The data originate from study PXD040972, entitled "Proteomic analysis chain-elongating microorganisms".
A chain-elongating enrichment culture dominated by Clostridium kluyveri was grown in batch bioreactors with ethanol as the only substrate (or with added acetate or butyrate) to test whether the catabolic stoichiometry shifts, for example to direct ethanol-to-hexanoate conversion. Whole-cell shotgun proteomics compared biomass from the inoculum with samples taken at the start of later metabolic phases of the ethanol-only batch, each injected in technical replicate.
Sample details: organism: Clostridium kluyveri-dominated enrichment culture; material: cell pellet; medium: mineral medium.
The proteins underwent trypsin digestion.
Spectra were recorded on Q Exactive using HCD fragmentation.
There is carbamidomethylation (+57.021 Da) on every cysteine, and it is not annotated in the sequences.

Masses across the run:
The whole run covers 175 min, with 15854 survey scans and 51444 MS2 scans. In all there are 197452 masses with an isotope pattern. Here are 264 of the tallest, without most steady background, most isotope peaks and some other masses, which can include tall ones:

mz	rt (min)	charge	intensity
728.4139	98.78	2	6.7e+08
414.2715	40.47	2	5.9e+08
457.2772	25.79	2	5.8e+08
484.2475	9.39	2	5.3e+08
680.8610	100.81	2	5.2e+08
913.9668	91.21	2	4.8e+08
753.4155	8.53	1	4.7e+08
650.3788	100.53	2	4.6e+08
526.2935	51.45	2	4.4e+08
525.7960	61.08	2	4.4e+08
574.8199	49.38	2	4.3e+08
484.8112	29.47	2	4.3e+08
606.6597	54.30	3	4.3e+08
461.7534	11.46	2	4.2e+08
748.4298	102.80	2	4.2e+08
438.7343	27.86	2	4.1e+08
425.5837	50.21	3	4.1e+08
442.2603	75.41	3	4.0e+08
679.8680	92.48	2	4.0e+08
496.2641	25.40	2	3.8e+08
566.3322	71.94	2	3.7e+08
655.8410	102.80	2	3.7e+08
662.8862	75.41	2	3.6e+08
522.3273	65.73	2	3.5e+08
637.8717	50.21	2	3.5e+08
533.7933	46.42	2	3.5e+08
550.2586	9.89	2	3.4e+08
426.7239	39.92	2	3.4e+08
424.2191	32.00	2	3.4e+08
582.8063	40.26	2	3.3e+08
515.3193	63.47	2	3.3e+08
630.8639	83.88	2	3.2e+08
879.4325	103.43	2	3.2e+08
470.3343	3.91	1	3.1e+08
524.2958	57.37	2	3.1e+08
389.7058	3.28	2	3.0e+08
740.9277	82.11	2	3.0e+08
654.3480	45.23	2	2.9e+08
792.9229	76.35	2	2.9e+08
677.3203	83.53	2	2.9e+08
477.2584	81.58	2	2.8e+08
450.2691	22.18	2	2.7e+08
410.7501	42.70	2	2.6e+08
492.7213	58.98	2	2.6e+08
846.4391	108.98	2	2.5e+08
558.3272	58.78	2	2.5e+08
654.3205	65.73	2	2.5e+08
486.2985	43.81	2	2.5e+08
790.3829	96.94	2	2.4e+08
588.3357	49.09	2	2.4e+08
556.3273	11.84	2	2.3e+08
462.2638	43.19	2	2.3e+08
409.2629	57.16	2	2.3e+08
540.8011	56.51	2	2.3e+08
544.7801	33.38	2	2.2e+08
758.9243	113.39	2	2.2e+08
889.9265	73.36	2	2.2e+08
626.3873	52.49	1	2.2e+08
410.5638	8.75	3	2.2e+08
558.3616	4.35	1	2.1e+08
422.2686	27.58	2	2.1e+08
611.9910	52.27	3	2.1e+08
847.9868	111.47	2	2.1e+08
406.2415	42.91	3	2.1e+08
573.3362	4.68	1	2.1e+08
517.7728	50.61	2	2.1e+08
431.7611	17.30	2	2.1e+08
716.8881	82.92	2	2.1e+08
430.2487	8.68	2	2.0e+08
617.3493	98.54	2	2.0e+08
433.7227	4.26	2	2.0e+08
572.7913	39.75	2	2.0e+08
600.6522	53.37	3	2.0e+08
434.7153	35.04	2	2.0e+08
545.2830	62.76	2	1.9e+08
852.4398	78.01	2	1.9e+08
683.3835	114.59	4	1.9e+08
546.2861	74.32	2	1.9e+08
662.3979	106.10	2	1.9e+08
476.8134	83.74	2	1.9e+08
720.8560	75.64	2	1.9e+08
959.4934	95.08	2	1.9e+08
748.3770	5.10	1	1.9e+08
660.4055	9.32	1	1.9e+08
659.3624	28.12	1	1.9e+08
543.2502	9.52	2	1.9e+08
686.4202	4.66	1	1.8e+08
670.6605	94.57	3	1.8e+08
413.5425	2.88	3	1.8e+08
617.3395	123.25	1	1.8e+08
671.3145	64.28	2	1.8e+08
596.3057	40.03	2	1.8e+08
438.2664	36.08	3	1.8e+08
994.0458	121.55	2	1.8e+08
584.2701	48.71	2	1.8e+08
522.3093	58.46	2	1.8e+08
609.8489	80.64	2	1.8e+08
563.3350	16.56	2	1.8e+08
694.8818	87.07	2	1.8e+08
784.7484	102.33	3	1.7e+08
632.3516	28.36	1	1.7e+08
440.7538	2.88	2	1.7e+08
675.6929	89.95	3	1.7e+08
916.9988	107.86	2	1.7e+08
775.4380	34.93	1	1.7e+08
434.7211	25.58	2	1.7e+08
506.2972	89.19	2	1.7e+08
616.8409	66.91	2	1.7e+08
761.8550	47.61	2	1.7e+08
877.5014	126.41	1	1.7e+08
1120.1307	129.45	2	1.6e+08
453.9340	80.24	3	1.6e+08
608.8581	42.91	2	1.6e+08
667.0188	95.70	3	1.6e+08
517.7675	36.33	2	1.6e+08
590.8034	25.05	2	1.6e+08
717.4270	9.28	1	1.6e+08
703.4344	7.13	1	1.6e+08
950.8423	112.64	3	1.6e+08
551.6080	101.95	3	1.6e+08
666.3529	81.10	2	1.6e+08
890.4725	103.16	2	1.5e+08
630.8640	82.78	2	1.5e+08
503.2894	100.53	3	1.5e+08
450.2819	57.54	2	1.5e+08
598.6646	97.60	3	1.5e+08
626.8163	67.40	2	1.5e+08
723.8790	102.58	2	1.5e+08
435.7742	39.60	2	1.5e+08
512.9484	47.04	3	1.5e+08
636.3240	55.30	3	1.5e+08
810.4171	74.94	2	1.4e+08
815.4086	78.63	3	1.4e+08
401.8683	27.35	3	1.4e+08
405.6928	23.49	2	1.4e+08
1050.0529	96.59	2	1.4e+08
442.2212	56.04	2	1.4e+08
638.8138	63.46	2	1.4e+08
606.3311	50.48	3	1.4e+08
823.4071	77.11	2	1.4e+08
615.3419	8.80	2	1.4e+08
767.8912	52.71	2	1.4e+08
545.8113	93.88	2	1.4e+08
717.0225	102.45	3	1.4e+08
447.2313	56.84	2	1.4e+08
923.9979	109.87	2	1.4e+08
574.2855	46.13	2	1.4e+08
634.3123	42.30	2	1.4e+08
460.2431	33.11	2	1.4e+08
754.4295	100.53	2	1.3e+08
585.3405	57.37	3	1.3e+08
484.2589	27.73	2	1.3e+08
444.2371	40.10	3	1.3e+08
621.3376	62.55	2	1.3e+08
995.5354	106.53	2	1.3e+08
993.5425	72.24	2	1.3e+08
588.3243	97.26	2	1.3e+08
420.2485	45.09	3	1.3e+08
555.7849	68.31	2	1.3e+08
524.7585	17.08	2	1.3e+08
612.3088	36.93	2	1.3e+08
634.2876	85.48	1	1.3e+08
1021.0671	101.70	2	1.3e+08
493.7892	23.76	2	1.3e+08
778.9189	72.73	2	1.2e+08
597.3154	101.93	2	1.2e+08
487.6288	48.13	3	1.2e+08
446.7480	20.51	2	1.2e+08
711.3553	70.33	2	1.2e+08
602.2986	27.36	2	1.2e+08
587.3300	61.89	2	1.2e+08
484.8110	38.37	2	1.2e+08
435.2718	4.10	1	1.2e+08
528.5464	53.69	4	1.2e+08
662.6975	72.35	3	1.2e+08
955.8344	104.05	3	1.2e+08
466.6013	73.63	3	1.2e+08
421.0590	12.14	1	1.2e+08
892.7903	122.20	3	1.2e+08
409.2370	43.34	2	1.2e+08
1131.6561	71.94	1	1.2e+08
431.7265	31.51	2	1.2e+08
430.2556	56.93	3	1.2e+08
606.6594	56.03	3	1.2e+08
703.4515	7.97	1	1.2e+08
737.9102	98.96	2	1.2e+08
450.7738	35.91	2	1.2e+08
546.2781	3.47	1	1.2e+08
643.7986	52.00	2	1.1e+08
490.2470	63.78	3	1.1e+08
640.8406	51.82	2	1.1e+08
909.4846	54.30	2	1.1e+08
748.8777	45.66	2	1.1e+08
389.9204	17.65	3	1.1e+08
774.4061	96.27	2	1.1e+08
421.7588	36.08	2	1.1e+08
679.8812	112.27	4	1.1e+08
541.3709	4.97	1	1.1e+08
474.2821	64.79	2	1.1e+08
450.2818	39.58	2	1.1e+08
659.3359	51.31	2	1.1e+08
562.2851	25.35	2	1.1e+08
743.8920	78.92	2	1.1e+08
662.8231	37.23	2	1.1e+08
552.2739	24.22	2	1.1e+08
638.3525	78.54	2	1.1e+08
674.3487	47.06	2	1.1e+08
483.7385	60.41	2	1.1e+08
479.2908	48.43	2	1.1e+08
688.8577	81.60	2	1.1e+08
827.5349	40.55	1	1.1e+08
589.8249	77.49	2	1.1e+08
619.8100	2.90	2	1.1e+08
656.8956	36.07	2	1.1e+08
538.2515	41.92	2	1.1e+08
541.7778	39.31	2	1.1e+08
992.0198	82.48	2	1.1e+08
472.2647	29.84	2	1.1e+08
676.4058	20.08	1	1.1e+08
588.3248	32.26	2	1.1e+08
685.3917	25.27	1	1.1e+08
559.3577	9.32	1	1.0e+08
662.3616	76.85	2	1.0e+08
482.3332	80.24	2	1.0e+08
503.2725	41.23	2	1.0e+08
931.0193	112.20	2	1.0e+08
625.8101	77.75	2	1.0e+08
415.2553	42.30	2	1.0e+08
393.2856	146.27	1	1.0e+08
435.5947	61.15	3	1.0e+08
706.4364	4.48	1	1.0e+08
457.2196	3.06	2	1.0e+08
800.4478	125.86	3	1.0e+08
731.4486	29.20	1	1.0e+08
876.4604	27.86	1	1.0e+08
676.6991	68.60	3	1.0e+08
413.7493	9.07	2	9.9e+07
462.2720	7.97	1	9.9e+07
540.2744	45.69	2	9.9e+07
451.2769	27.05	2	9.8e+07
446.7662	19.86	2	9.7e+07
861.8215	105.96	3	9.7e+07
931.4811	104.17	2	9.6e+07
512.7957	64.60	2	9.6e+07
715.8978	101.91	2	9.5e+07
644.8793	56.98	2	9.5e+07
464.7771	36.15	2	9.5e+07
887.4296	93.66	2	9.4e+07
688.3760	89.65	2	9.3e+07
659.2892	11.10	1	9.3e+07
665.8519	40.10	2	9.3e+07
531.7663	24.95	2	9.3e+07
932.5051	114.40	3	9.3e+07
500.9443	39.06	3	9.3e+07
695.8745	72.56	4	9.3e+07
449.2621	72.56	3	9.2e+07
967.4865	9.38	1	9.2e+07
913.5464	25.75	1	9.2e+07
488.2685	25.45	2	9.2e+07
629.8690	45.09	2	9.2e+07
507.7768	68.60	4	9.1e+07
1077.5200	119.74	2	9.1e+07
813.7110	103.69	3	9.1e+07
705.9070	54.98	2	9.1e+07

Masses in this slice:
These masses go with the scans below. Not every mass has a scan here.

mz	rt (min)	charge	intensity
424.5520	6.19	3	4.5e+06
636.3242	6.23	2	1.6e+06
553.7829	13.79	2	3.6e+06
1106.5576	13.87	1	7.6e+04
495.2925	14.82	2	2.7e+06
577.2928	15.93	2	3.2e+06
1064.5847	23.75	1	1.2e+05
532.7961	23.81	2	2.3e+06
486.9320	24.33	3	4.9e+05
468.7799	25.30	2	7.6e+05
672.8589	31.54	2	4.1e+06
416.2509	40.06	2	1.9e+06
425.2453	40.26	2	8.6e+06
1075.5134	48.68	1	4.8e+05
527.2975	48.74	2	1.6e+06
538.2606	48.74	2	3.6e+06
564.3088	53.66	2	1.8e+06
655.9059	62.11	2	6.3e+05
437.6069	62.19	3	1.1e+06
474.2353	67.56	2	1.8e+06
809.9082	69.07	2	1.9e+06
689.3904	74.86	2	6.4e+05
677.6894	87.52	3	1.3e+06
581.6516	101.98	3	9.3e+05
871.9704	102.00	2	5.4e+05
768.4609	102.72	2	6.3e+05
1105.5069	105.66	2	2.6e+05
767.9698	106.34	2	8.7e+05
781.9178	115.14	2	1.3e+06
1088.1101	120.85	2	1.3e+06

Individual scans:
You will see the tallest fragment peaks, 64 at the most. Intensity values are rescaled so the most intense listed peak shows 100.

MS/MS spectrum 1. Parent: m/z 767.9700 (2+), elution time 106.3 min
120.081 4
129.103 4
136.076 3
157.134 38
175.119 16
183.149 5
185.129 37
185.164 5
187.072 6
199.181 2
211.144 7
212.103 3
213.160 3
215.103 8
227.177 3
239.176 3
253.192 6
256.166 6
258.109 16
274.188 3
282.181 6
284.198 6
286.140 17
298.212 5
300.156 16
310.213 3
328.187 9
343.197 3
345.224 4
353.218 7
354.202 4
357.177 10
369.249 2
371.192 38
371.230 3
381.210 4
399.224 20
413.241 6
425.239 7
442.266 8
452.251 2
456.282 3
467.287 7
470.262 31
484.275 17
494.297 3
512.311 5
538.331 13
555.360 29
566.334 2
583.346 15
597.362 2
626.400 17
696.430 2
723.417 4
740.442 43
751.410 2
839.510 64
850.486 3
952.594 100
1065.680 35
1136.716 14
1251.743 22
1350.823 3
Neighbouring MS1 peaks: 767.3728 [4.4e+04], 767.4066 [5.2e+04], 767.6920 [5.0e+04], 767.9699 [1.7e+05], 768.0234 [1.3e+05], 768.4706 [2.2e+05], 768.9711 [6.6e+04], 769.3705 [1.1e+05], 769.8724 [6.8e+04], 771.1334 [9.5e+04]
Assigned peaks:
- a2, 157.134
- y1, 175.119
- internal-PI-CO, 183.149
- b2, 185.129
- internal-LV-CO, 185.164
- internal-DA, 187.072
- internal-II-CO, 199.181
- internal-PI, 211.144
- internal-LV, 213.160
- internal-VD, 215.103
- internal-II, 227.177
- y2, 274.188
- internal-API, 282.181
- b3, 284.198
- internal-VDA, 286.140
- internal-AII, 298.212
- internal-DAI, 300.156
- internal-LVD, 328.187
- y3, 345.224
- internal-APIA, 353.218
- a4, 371.230
- b4-H2O, 381.210
- b4, 399.224
- internal-DAII, 413.241
- a5, 442.266
- b5-H2O, 452.251
- b5, 470.262
- y5-NH3, 538.331
- y5, 555.360
- b6, 583.346
- y6, 626.400
- b7, 696.430
- y7-NH3, 723.417
- y7, 740.442
- y8, 839.510
- y9, 952.594
- y10, 1065.680
- y11, 1136.716
- y12, 1251.743
- y13, 1350.823
Best hit: ALVDAIIVNAPIAVR
Est. probability: 99%

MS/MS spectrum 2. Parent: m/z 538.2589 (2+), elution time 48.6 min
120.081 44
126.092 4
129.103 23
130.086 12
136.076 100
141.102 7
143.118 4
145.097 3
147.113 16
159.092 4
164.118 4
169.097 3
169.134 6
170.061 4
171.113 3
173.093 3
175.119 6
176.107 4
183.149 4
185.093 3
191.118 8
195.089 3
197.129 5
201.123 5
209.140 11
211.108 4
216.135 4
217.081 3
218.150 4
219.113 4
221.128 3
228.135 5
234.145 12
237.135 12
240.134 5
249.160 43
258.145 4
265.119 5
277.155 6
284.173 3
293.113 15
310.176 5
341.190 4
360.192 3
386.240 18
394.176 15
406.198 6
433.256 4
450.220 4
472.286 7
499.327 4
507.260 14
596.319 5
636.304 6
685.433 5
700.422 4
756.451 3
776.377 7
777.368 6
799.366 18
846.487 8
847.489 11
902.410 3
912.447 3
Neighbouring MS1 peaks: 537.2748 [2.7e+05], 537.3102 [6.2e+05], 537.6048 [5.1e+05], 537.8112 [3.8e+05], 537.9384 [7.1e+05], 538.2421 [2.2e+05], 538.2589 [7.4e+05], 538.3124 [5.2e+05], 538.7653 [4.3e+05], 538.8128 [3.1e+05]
Assigned peaks:
- y1-H2O, 129.103
- y1-NH3, 130.086
- Y immonium, 136.076
- y1, 147.113
- y2-H2O, 216.135
- y2, 234.145
- a2, 249.160
- internal-YE-CO, 265.119
- b2, 277.155
- internal-YE, 293.113
- y3, 394.176
- internal-IYE, 406.198
- y4, 507.260
- y5, 636.304
- y6, 799.366
- y7, 912.447
Best hit: YIYELCSK
Est. probability: 99%

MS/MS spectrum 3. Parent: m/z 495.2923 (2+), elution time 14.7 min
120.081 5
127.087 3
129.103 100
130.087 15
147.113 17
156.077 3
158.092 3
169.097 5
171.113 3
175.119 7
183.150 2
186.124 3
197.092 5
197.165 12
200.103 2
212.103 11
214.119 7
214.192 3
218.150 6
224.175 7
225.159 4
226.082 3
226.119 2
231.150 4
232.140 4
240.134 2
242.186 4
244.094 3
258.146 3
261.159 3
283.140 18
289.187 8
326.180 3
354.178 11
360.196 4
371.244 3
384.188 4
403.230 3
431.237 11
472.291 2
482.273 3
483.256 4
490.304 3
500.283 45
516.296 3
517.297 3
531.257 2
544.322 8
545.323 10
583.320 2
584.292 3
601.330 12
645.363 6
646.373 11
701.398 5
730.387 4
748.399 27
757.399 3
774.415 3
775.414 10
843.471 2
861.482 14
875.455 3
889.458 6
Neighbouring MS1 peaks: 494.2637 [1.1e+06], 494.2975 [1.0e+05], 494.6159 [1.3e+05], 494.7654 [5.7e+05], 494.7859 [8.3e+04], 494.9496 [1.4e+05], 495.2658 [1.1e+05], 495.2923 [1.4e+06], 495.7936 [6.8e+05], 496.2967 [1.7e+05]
Assigned peaks:
- F immonium, 120.081
- y1-H2O, 129.103
- y1-NH3, 130.087
- y1, 147.113
- internal-PN, 212.103
- a2, 214.192
- y2, 218.150
- b2-H2O, 224.175
- b2-NH3, 225.159
- b2, 242.186
- internal-LF, 261.159
- internal-PNA, 283.140
- y3, 289.187
- internal-PNAA, 354.178
- b3-H2O, 371.244
- internal-TPNA, 384.188
- y4, 403.230
- b4-H2O, 472.291
- y5-NH3, 483.256
- b4, 490.304
- y5, 500.283
- y6-H2O, 583.320
- y6, 601.330
- b6, 701.398
- y7-H2O, 730.387
- y7, 748.399
- b8, 843.471
- y8, 861.482
Best hit: KLFTPNAAK
Est. probability: 99%

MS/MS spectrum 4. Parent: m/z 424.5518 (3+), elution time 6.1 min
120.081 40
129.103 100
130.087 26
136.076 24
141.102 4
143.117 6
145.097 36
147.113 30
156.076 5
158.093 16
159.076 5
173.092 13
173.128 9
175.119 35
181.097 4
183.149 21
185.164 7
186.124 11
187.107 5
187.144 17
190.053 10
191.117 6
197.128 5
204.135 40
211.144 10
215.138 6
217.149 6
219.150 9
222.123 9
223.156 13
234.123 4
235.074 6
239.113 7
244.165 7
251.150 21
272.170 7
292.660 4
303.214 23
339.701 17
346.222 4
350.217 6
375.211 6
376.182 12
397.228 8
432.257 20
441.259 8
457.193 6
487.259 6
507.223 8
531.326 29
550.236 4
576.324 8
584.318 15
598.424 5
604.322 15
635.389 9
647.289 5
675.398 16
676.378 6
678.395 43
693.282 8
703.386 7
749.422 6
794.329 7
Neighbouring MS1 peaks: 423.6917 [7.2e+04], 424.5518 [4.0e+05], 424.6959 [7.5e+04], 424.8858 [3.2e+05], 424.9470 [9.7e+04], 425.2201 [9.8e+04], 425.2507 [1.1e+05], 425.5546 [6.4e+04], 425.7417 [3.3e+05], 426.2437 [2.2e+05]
Assigned peaks:
- y1-H2O, 129.103
- y1-NH3, 130.087
- y1, 147.113
- y2-H2O, 186.124
- y2-NH3, 187.107
- y2, 204.135
- b2-NH3, 211.144
- y4, 376.182
- y9-H2O++, 457.193
- y5, 507.223
- y7, 693.282
- y8, 794.329
Best hit: KVLHTGEMGDGK
Est. probability: 99%

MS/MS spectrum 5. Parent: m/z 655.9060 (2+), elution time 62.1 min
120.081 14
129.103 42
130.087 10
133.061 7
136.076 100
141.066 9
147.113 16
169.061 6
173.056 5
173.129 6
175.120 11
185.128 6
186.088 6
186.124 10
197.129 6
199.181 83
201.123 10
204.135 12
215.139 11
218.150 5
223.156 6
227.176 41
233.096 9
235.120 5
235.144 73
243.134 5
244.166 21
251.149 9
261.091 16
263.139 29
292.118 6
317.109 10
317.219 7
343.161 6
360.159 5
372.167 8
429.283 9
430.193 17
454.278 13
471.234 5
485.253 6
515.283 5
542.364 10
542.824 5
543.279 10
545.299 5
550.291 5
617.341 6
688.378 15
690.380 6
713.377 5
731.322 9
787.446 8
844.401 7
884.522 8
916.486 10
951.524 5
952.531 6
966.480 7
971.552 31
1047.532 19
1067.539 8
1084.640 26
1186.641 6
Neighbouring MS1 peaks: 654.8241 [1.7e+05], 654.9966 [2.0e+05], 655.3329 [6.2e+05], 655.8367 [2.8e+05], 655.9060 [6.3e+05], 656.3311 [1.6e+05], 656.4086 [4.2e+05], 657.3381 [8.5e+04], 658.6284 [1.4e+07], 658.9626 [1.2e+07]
Assigned peaks:
- y1-H2O, 129.103
- y1-NH3, 130.087
- y1, 147.113
- a2, 199.181
- b2, 227.176
- y2, 244.166
- internal-SND, 317.109
- internal-NDI, 343.161
- y4, 429.283
- internal-ISND, 430.193
- y5, 542.364
- y10++, 542.824
- y8, 884.522
- y9, 971.552
- y10, 1084.640
Best hit: LIISNDILGKPK
Est. probability: 99%

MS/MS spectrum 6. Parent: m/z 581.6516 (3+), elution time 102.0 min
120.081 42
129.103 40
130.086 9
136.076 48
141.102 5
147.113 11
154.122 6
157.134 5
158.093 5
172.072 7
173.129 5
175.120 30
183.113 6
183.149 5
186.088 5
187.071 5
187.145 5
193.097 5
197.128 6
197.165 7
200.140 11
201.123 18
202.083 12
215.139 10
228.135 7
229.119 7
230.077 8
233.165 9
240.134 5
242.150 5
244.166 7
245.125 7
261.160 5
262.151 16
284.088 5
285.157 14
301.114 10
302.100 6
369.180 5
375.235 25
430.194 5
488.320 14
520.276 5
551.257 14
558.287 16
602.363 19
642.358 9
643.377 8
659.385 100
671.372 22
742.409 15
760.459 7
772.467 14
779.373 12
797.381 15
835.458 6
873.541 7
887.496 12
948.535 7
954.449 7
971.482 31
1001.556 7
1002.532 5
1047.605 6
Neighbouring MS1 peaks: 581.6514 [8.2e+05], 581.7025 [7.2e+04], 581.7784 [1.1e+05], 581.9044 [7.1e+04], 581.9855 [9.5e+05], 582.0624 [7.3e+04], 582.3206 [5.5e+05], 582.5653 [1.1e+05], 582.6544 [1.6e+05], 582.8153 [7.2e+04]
Assigned peaks:
- y1-NH3, 158.093
- internal-GN, 172.072
- internal-LS-CO, 173.129
- y1, 175.120
- internal-LS-H2O, 183.113
- internal-AN, 186.088
- internal-IN-CO, 200.140
- internal-LS, 201.123
- internal-NS, 202.083
- internal-IN, 228.135
- internal-DL, 229.119
- internal-ND, 230.077
- y2-NH3, 245.125
- y2, 262.151
- internal-LGN, 285.157
- internal-AND, 301.114
- y3, 375.235
- internal-INSD, 430.194
- y4, 488.320
- b5, 558.287
- y5, 602.363
- y6-NH3, 642.358
- a6, 643.377
- y6, 659.385
- b6, 671.372
- b7, 742.409
- y7, 772.467
- y8, 887.496
- b9-NH3, 954.449
- b9, 971.482
Best hit: KINSDLANDLGNLLSR
Est. probability: 99%

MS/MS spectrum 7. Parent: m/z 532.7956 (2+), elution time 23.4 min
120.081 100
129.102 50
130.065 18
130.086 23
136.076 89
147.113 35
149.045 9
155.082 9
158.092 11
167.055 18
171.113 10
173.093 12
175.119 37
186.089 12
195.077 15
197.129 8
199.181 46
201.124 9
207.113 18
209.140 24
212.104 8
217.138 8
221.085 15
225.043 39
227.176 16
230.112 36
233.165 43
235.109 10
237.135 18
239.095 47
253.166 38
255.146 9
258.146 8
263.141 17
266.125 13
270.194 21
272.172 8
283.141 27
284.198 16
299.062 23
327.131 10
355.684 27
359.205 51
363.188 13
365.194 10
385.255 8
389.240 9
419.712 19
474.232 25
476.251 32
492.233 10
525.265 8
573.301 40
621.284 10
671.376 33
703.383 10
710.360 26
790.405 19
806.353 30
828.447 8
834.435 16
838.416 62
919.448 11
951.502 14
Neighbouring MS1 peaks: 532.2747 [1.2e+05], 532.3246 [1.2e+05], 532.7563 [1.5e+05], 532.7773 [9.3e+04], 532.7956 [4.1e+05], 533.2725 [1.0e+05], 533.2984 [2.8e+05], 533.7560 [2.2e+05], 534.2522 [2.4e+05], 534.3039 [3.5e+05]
Assigned peaks:
- y1-NH3, 158.092
- y1, 175.119
- a2, 199.181
- b2, 227.176
- y2-NH3, 255.146
- internal-GAH, 266.125
- y2, 272.172
- b3, 284.198
- y6++, 355.684
- y3, 359.205
- internal-GAHV, 365.194
- y8++, 419.712
- y4, 474.232
- y9++, 476.251
- y5, 573.301
- y6, 710.360
- y8, 838.416
- y9, 951.502
Best hit: ILGAHVDSPR
Est. probability: 99%

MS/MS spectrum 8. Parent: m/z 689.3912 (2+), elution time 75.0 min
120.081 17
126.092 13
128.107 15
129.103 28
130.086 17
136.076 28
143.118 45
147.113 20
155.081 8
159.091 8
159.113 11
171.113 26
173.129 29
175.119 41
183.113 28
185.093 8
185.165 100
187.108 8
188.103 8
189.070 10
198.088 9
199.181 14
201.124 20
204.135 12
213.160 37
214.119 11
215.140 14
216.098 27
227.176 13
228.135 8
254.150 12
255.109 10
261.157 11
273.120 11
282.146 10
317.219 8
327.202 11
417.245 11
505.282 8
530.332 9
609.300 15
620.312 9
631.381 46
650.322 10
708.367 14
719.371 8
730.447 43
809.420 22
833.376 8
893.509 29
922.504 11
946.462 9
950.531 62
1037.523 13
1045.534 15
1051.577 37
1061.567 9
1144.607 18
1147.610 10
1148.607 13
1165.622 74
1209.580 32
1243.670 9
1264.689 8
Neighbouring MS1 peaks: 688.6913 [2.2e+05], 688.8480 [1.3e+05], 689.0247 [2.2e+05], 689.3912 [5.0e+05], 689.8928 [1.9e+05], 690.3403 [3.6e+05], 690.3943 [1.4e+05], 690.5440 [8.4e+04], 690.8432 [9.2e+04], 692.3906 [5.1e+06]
Assigned peaks:
- Y immonium, 136.076
- internal-VT-CO, 173.129
- y1, 175.119
- internal-VT-H2O, 183.113
- a2, 185.165
- internal-NT-CO, 188.103
- internal-NT-H2O, 198.088
- internal-II-CO, 199.181
- internal-VT, 201.124
- b2, 213.160
- internal-VN, 214.119
- internal-TI, 215.140
- internal-NT, 216.098
- internal-II, 227.176
- internal-NTG-H2O, 255.109
- internal-NTG, 273.120
- b3, 327.202
- y3, 417.245
- y4, 530.332
- y5, 631.381
- y6, 730.447
- y7, 893.509
- y8, 950.531
- y9, 1051.577
- y10-H2O, 1147.610
- y10-H2O iso1, 1148.607
- y10, 1165.622
- y11, 1264.689
Best hit: IVNTGYVTIIER
Est. probability: 99%

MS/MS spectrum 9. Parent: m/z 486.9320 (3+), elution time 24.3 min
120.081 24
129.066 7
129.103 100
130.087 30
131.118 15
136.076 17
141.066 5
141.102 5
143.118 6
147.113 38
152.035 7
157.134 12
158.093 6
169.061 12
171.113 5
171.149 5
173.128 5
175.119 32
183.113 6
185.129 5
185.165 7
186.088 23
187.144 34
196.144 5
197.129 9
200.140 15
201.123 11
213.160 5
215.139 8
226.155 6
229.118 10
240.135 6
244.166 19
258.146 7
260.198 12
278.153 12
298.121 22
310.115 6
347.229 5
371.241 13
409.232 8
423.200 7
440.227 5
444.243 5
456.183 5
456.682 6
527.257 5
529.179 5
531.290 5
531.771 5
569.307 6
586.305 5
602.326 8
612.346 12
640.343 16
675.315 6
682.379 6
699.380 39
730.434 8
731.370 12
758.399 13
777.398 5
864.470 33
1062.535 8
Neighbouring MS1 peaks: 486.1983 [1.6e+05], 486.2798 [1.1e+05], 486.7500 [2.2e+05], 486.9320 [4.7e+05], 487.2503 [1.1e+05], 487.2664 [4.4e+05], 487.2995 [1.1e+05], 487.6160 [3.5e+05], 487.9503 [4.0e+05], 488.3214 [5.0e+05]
Assigned peaks:
- y1-H2O, 129.103
- y1-NH3, 130.087
- y1, 147.113
- y2, 260.198
- b4-NH3, 423.200
- b4, 440.227
- b5, 527.257
- b10++, 531.771
- y5, 569.307
- a6, 612.346
- b6, 640.343
- b7, 777.398
- b10, 1062.535
Best hit: RPGESLHLGDHIK
Est. probability: 99%

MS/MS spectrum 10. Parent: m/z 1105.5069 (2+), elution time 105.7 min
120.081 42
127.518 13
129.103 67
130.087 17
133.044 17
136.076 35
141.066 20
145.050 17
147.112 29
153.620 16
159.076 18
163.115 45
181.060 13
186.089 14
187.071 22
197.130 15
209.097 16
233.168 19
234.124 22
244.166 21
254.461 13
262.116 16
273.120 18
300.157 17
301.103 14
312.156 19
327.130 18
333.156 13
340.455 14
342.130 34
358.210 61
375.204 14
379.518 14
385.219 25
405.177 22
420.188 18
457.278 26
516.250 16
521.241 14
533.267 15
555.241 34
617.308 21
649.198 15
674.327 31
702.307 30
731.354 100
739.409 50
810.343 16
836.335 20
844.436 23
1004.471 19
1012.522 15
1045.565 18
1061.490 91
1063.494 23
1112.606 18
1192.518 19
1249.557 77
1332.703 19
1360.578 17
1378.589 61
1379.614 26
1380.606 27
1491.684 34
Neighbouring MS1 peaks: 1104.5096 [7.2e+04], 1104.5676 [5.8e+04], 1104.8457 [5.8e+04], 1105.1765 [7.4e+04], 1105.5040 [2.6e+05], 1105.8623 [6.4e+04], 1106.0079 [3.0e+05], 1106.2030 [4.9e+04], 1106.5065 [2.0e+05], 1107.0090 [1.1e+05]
Assigned peaks:
- F immonium, 120.081
- y1-H2O, 129.103
- y1-NH3, 130.087
- C(cam) immonium, 133.044
- y1, 147.112
- a2, 159.076
- internal-AN, 186.089
- b2, 187.071
- y2, 244.166
- internal-SAN, 273.120
- b3, 300.157
- internal-ANF, 333.156
- y4, 358.210
- internal-NFI, 375.204
- internal-SANF, 420.188
- y5, 457.278
- b6-NH3, 555.241
- y6, 617.308
- y7, 674.327
- b7-NH3, 702.307
- y8, 731.354
- y9, 844.436
- y10, 1004.471
- y11, 1061.490
- y12, 1192.518
- y13, 1249.557
- y14-H2O, 1360.578
- y14, 1378.589
- y15, 1491.684
Best hit: GEISANFIEGMGCIGGCVGGPK
Est. probability: 99%

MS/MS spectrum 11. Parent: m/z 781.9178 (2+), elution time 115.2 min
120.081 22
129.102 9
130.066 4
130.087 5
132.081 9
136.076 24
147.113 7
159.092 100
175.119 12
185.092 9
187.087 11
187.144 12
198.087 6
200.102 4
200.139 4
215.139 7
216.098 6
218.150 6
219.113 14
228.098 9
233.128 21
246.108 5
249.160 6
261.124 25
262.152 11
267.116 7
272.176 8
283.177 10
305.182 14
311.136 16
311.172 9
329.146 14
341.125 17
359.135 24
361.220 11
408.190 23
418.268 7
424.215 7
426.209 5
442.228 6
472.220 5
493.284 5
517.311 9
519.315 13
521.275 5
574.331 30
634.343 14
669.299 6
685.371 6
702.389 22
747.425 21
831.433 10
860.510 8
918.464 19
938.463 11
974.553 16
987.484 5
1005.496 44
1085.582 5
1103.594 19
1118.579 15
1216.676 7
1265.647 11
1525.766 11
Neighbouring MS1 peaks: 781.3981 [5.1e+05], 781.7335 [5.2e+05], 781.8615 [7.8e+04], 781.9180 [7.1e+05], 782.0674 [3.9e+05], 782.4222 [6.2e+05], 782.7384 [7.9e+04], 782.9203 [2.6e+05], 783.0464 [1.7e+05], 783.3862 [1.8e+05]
Assigned peaks:
- y1-H2O, 129.102
- y1-NH3, 130.087
- y1, 147.113
- y2-H2O, 200.139
- y2, 218.150
- b3-H2O, 228.098
- b3, 246.108
- y3, 305.182
- b4-H2O, 329.146
- y4, 418.268
- b5-H2O, 442.228
- y5, 519.315
- y6, 634.343
- y7, 747.425
- y8, 860.510
- y9, 974.553
- y10-H2O, 1085.582
- y10, 1103.594
- y11, 1216.676
Best hit: SGTTLENILDTLSAK
Est. probability: 99%

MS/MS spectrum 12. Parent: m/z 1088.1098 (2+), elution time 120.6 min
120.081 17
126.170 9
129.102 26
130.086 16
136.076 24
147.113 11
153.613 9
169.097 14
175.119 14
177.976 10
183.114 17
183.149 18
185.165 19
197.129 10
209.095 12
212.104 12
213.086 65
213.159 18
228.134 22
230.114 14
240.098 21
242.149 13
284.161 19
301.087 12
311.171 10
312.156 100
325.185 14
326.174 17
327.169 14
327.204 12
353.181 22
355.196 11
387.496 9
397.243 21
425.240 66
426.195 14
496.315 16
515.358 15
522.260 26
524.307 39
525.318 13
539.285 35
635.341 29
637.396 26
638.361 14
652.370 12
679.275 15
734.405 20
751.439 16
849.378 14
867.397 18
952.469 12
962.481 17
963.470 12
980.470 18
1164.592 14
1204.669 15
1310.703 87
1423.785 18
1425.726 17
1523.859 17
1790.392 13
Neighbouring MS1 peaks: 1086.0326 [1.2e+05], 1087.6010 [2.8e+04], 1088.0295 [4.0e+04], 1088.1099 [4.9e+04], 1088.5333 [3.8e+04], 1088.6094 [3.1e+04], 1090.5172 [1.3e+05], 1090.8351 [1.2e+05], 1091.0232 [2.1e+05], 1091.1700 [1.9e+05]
Assigned peaks:
- y1-H2O, 129.102
- y1-NH3, 130.086
- Y immonium, 136.076
- y1, 147.113
- b2, 228.134
- internal-PDV, 312.156
- b3, 325.185
- internal-IPD, 326.174
- internal-PDVL, 425.240
- y5, 515.358
- b5-NH3, 522.260
- internal-PDVLV, 524.307
- b5, 539.285
- b6-NH3, 635.341
- internal-PDVLVI, 637.396
- b6, 652.370
- b7-NH3, 734.405
- b7, 751.439
- y12, 1310.703
- y13, 1423.785
Best hit: LNPDVLVIPDYYGTVALIAK with an M+1 precursor
Est. probability: 90%

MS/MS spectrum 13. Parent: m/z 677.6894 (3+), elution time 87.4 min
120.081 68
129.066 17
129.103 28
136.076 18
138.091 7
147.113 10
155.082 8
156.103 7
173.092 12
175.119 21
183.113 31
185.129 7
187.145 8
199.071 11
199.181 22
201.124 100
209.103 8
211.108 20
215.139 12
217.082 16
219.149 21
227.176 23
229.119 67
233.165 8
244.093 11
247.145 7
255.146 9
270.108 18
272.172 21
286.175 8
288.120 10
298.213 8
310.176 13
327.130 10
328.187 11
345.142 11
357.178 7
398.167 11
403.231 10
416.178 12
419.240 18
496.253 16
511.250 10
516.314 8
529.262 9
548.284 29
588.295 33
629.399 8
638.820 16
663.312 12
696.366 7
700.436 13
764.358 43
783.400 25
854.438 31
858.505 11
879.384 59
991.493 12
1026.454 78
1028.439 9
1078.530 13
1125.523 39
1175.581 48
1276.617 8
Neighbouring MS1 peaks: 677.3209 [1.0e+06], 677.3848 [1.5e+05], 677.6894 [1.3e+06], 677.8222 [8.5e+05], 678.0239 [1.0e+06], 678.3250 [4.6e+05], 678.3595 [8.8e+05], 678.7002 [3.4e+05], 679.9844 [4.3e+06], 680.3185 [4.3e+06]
Assigned peaks:
- F immonium, 120.081
- b2, 129.066
- y1, 175.119
- b3, 244.093
- internal-ADT-H2O, 270.108
- internal-TAL, 286.175
- internal-ADT, 288.120
- internal-ALI, 298.213
- b4-H2O, 327.130
- b4, 345.142
- b5-H2O, 398.167
- b5, 416.178
- y9++, 496.253
- b6-H2O, 511.250
- b6, 529.262
- y11++, 588.295
- y12++, 638.820
- y6, 696.366
- y7, 783.400
- y8, 854.438
- y9, 991.493
- y10, 1078.530
- y11, 1175.581
Best hit: GADTALILTPSHASSVFSTR
Est. probability: 99%

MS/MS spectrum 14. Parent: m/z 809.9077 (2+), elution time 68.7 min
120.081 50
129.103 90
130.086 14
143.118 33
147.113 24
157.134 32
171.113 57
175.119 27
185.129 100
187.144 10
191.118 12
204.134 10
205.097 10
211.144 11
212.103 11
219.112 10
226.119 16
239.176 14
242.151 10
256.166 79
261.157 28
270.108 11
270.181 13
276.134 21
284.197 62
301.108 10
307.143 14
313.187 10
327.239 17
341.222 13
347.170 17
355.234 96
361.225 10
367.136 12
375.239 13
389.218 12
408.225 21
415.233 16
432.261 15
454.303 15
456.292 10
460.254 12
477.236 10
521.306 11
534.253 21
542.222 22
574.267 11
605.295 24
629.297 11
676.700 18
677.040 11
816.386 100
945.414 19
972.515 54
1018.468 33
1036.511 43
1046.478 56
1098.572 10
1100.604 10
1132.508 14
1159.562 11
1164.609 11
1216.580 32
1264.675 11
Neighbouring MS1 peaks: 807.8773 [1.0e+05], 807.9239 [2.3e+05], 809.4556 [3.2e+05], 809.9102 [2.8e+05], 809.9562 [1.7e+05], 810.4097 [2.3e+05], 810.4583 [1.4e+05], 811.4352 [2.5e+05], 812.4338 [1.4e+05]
Assigned peaks:
- F immonium, 120.081
- y1-H2O, 129.103
- y1-NH3, 130.086
- y1, 147.113
- a2, 157.134
- b2, 185.129
- y2, 204.134
- b3, 256.166
- internal-AFG, 276.134
- internal-AAFG, 347.170
- internal-AFGL, 389.218
- a5, 432.261
- b5, 460.254
- y5, 477.236
- y6, 534.253
- internal-PNAGSD, 542.222
- y7, 605.295
- y9, 816.386
- y11, 1046.478
- y12, 1159.562
- y13, 1216.580
Best hit: IAAFGLTEPNAGSDAGK
Est. probability: 99%

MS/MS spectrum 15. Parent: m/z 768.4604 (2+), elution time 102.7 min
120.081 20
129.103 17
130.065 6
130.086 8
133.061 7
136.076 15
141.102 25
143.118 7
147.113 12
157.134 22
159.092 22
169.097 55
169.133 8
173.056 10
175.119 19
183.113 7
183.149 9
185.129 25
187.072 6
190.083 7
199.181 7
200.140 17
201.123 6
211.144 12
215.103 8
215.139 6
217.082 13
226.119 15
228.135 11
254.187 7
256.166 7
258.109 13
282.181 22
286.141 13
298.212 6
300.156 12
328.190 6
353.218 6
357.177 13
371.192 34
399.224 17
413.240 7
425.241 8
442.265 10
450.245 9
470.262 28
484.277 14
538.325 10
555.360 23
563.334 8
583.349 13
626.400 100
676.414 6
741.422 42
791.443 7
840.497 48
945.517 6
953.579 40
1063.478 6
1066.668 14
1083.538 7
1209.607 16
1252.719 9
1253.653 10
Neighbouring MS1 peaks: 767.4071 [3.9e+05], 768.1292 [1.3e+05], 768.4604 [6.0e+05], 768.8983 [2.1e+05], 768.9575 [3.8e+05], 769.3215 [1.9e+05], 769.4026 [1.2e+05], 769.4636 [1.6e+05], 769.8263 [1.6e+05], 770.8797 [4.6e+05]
Compared with scan 1, the neutral mass is about 0.98 Da heavier. Shared peaks include that scan's b2, b4, b5, b6, y1, y5 and y6. Shifted by that mass: scan 1's y7 to 741.422, y8 to 840.497, y9 to 953.579, y10 to 1066.668, y12 to 1252.719.
Assigned peaks:
- internal-AP-CO, 141.102
- a2, 157.134
- internal-AP, 169.097
- y1, 175.119
- internal-PI-CO, 183.149
- b2, 185.129
- internal-DA, 187.072
- internal-PI, 211.144
- internal-VD, 215.103
- internal-API, 282.181
- internal-VDA, 286.141
- internal-AII, 298.212
- internal-DAI, 300.156
- internal-LVD, 328.190
- internal-APIA, 353.218
- b4, 399.224
- internal-DAII, 413.240
- a5, 442.265
- b5, 470.262
- y5, 555.360
- b6, 583.349
- y6, 626.400
- y13++, 676.414
- y7, 741.422
- y8, 840.497
- y9, 953.579
- y10, 1066.668
- y12, 1252.719
Best hit: ALVDAIIVN[Deamidated]APIAVR
Est. probability: 99%

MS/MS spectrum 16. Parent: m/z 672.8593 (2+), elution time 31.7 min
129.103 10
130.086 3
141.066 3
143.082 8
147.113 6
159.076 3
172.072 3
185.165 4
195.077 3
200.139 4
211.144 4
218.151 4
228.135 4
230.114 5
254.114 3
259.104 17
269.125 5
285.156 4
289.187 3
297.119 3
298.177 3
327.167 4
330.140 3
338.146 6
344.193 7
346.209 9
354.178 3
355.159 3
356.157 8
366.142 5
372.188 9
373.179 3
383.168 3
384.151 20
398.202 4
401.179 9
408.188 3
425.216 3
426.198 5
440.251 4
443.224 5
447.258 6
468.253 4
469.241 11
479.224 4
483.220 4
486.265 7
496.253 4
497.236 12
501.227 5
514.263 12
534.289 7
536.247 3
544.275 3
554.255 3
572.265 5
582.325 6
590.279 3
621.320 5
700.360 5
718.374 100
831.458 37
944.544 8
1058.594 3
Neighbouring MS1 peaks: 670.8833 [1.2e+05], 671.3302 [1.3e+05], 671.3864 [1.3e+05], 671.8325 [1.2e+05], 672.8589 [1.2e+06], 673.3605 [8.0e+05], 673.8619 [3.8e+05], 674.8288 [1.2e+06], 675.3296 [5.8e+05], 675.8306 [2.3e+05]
Assigned peaks:
- y1-H2O, 129.103
- y1-NH3, 130.086
- y1, 147.113
- y2-H2O, 200.139
- y2, 218.151
- internal-VAG, 228.135
- internal-SAA, 230.114
- y3, 289.187
- y5, 447.258
- y6-H2O, 486.265
- b5-H2O, 496.253
- b5, 514.263
- y8-H2O, 700.360
- y8, 718.374
- y9, 831.458
- y12, 1058.594
Best hit: [Acetyl]-MLVAGIDVGSAAAK
Est. probability: 35%
Other contenders: something else (prob. 65%)

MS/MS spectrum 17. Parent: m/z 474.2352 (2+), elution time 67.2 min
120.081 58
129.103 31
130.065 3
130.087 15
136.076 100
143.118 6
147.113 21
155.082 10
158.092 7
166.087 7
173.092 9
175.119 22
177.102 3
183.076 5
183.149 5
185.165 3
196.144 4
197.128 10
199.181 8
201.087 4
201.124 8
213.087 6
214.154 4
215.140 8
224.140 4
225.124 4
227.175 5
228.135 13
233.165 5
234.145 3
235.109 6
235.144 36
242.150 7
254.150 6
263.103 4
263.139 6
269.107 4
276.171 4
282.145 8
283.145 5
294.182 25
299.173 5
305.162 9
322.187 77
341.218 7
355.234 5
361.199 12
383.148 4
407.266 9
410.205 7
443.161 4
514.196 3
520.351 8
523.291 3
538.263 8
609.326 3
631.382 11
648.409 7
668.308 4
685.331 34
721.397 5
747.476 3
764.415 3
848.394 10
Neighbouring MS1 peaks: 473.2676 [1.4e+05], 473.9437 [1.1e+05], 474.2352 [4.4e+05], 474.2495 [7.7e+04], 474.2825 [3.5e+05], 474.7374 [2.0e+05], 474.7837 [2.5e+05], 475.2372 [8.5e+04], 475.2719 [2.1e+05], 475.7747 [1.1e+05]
Assigned peaks:
- F immonium, 120.081
- Y immonium, 136.076
- y1-NH3, 158.092
- y1, 175.119
- internal-DF-CO, 235.109
- a2, 235.144
- internal-DF, 263.103
- b2, 263.139
- y2-NH3, 305.162
- y2, 322.187
- b3, 410.205
- y4, 538.263
- y5-NH3, 668.308
- y5, 685.331
- y6, 848.394
Best hit: VYFTDFR
Est. probability: 95%

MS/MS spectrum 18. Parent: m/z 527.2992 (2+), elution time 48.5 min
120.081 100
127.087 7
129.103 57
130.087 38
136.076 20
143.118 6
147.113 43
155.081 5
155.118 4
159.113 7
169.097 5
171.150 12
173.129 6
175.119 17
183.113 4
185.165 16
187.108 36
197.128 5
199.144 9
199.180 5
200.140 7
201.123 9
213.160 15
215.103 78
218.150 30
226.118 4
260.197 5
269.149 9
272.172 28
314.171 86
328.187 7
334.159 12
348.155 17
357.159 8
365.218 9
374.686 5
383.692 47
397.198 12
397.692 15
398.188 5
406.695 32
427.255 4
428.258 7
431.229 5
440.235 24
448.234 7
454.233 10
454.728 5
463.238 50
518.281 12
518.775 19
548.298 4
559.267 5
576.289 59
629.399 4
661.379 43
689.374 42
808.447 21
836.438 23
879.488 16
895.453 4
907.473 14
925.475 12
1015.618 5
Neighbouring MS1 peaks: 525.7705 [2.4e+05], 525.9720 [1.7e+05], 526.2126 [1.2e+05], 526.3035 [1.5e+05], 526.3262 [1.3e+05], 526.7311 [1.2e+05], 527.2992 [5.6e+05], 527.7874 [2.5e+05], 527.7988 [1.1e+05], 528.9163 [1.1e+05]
Assigned peaks:
- F immonium, 120.081
- y1-H2O, 129.103
- y1-NH3, 130.087
- y1, 147.113
- y2-H2O, 200.140
- y2-NH3, 201.123
- y2, 218.150
- y3, 365.218
- y8-H2O++, 440.235
- a5, 548.298
- b5-NH3, 559.267
- b5, 576.289
- a6, 661.379
- b6, 689.374
- a7, 808.447
- b7, 836.438
- a8, 879.488
- b8, 907.473
Best hit: RGFTNIFAK
Est. probability: 45%
Other contenders: something else (prob. 55%)

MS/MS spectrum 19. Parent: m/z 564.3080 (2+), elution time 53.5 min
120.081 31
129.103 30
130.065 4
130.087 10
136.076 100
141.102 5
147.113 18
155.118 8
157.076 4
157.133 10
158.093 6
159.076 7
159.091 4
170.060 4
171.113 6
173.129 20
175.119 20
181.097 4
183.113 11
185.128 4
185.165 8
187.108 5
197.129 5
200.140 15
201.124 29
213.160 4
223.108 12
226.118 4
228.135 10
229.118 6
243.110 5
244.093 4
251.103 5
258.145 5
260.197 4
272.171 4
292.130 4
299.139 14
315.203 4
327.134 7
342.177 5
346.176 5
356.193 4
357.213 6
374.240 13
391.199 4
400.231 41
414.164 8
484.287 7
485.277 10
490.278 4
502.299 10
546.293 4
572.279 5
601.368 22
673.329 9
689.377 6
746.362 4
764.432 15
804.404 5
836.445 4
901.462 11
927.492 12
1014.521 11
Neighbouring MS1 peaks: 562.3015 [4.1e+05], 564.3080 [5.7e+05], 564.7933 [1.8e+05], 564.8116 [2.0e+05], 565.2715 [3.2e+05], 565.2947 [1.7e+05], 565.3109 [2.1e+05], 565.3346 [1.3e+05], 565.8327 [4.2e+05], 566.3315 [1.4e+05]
Assigned peaks:
- y1-H2O, 129.103
- y1-NH3, 130.087
- Y immonium, 136.076
- y1, 147.113
- a2, 173.129
- b2-H2O, 183.113
- internal-VQ-CO, 200.140
- b2, 201.124
- internal-SY-CO, 223.108
- internal-VQ, 228.135
- internal-QN, 243.110
- internal-SY, 251.103
- y2, 260.197
- internal-YY-CO, 299.139
- internal-YY, 327.134
- internal-VQN, 342.177
- b3-H2O, 346.176
- internal-QNL, 356.193
- y3-NH3, 357.213
- y3, 374.240
- internal-YVQ, 391.199
- internal-SYY, 414.164
- y4-H2O, 484.287
- y4-NH3, 485.277
- y4, 502.299
- y5, 601.368
- y6, 764.432
- y7, 927.492
- y8, 1014.521
Best hit: ISYYVQNLK
Est. probability: 99%

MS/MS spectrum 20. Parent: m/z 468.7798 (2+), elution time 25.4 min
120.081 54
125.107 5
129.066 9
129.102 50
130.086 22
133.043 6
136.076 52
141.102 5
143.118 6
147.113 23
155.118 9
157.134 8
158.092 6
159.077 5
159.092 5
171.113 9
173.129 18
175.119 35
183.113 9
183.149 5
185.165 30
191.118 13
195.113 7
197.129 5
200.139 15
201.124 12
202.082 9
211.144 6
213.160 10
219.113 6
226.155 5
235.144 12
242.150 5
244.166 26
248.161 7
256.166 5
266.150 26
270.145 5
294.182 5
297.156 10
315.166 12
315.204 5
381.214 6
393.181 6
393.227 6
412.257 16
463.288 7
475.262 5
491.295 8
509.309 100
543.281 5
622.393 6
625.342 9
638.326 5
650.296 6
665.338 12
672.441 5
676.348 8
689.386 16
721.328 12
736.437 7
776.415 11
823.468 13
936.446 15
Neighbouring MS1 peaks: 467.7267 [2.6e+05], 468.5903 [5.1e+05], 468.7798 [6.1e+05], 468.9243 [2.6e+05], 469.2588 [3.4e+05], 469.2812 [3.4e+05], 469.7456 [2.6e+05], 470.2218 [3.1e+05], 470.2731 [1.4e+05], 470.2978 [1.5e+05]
Assigned peaks:
- y1-H2O, 129.102
- y1-NH3, 130.086
- y1, 147.113
- a2, 173.129
- b2-H2O, 183.113
- b2, 201.124
- y2-H2O, 226.155
- y2, 244.166
- internal-PPA, 266.150
- b3-H2O, 297.156
- b3, 315.166
- y3, 315.204
- y4, 412.257
- y5, 509.309
- y6, 622.393
- y7, 736.437
- y8, 823.468
Best hit: LSNIPPAPK
Est. probability: 99%

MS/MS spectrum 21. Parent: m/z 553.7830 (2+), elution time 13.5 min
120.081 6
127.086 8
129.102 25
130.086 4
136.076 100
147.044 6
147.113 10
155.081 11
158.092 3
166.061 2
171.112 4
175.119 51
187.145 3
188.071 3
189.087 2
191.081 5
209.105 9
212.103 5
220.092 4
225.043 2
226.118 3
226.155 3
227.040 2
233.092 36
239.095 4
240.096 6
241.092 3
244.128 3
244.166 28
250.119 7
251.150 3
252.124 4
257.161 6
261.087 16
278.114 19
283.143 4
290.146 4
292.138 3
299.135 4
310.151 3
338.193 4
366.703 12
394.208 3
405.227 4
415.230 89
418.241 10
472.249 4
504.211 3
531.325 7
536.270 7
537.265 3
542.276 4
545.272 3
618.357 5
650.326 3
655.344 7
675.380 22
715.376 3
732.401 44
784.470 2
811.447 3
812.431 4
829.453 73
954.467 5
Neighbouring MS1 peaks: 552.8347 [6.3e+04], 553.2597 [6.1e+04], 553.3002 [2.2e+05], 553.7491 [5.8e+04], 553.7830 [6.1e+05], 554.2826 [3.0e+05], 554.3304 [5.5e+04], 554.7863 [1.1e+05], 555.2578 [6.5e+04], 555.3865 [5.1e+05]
Assigned peaks:
- internal-PG-CO, 127.086
- Y immonium, 136.076
- internal-PG, 155.081
- y1-NH3, 158.092
- y1, 175.119
- internal-NP, 212.103
- internal-KD, 244.128
- a2, 250.119
- b2-NH3, 261.087
- b2, 278.114
- y2, 290.146
- internal-PGGS, 299.135
- y6++, 338.193
- y7++, 366.703
- y8++, 415.230
- y3, 418.241
- y9++, 472.249
- y4, 531.325
- p-NH3++, 545.272
- y5, 618.357
- y6, 675.380
- y7-NH3, 715.376
- y7, 732.401
- y8-H2O, 811.447
- y8-NH3, 812.431
- y8, 829.453
Best hit: YNPGGSIKDR
Est. probability: 99%

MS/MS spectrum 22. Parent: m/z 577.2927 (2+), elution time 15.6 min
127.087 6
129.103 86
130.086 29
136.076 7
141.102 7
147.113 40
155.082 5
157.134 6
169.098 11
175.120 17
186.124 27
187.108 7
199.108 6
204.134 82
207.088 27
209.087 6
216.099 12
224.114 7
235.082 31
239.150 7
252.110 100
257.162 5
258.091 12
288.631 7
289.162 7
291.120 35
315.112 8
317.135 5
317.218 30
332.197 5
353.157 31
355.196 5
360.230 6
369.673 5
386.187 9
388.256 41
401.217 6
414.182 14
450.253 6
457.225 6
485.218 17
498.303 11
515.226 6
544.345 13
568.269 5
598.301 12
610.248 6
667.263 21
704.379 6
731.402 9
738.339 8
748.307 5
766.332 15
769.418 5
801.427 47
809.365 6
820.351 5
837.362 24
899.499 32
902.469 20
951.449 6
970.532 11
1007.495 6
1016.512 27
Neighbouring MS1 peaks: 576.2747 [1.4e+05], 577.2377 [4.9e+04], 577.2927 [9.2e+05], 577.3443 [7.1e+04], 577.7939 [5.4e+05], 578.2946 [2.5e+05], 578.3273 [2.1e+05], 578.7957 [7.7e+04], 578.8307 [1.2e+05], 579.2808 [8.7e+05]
Assigned peaks:
- y1-H2O, 129.103
- y1-NH3, 130.086
- y1, 147.113
- y2-H2O, 186.124
- y2-NH3, 187.108
- internal-TP, 199.108
- y2, 204.134
- internal-NT, 216.099
- a2, 224.114
- b2-NH3, 235.082
- b2, 252.110
- internal-PC, 258.091
- internal-PCG, 315.112
- y3, 317.218
- b3, 353.157
- y4, 388.256
- y8++, 401.217
- internal-PCGV, 414.182
- internal-PCGVA, 485.218
- y6, 544.345
- internal-PCGVAL, 598.301
- b5, 610.248
- b6, 667.263
- y7, 704.379
- a7, 738.339
- b7, 766.332
- y8, 801.427
- b8-NH3, 820.351
- b8, 837.362
- y9, 902.469
- y10, 1016.512
Best hit: HNTPCGVALGK
Est. probability: 99%

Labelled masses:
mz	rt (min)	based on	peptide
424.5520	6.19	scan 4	KVLHTGEMGDGK
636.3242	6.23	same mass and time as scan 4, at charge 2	KVLHTGEMGDGK
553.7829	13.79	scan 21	YNPGGSIKDR
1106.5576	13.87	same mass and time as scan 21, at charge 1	YNPGGSIKDR
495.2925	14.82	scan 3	KLFTPNAAK
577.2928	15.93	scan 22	HNTPCGVALGK
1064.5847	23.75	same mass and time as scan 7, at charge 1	ILGAHVDSPR
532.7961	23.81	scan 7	ILGAHVDSPR
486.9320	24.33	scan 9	RPGESLHLGDHIK
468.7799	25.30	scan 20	LSNIPPAPK
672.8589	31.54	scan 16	[Acetyl]-MLVAGIDVGSAAAK (only a guess)
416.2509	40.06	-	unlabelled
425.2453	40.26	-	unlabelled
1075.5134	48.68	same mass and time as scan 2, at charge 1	YIYELCSK
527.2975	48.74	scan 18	RGFTNIFAK (only a guess)
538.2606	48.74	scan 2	YIYELCSK
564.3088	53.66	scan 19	ISYYVQNLK
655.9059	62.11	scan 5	LIISNDILGKPK
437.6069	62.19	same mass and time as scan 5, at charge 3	LIISNDILGKPK
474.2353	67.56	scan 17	VYFTDFR
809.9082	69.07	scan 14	IAAFGLTEPNAGSDAGK
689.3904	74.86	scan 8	IVNTGYVTIIER
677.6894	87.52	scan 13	GADTALILTPSHASSVFSTR
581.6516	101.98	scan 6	KINSDLANDLGNLLSR
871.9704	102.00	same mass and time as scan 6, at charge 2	KINSDLANDLGNLLSR
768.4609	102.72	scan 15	ALVDAIIVN[Deamidated]APIAVR
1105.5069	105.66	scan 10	GEISANFIEGMGCIGGCVGGPK
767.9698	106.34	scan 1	ALVDAIIVNAPIAVR
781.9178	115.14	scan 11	SGTTLENILDTLSAK
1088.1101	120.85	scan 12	LNPDVLVIPDYYGTVALIAK with an M+1 precursor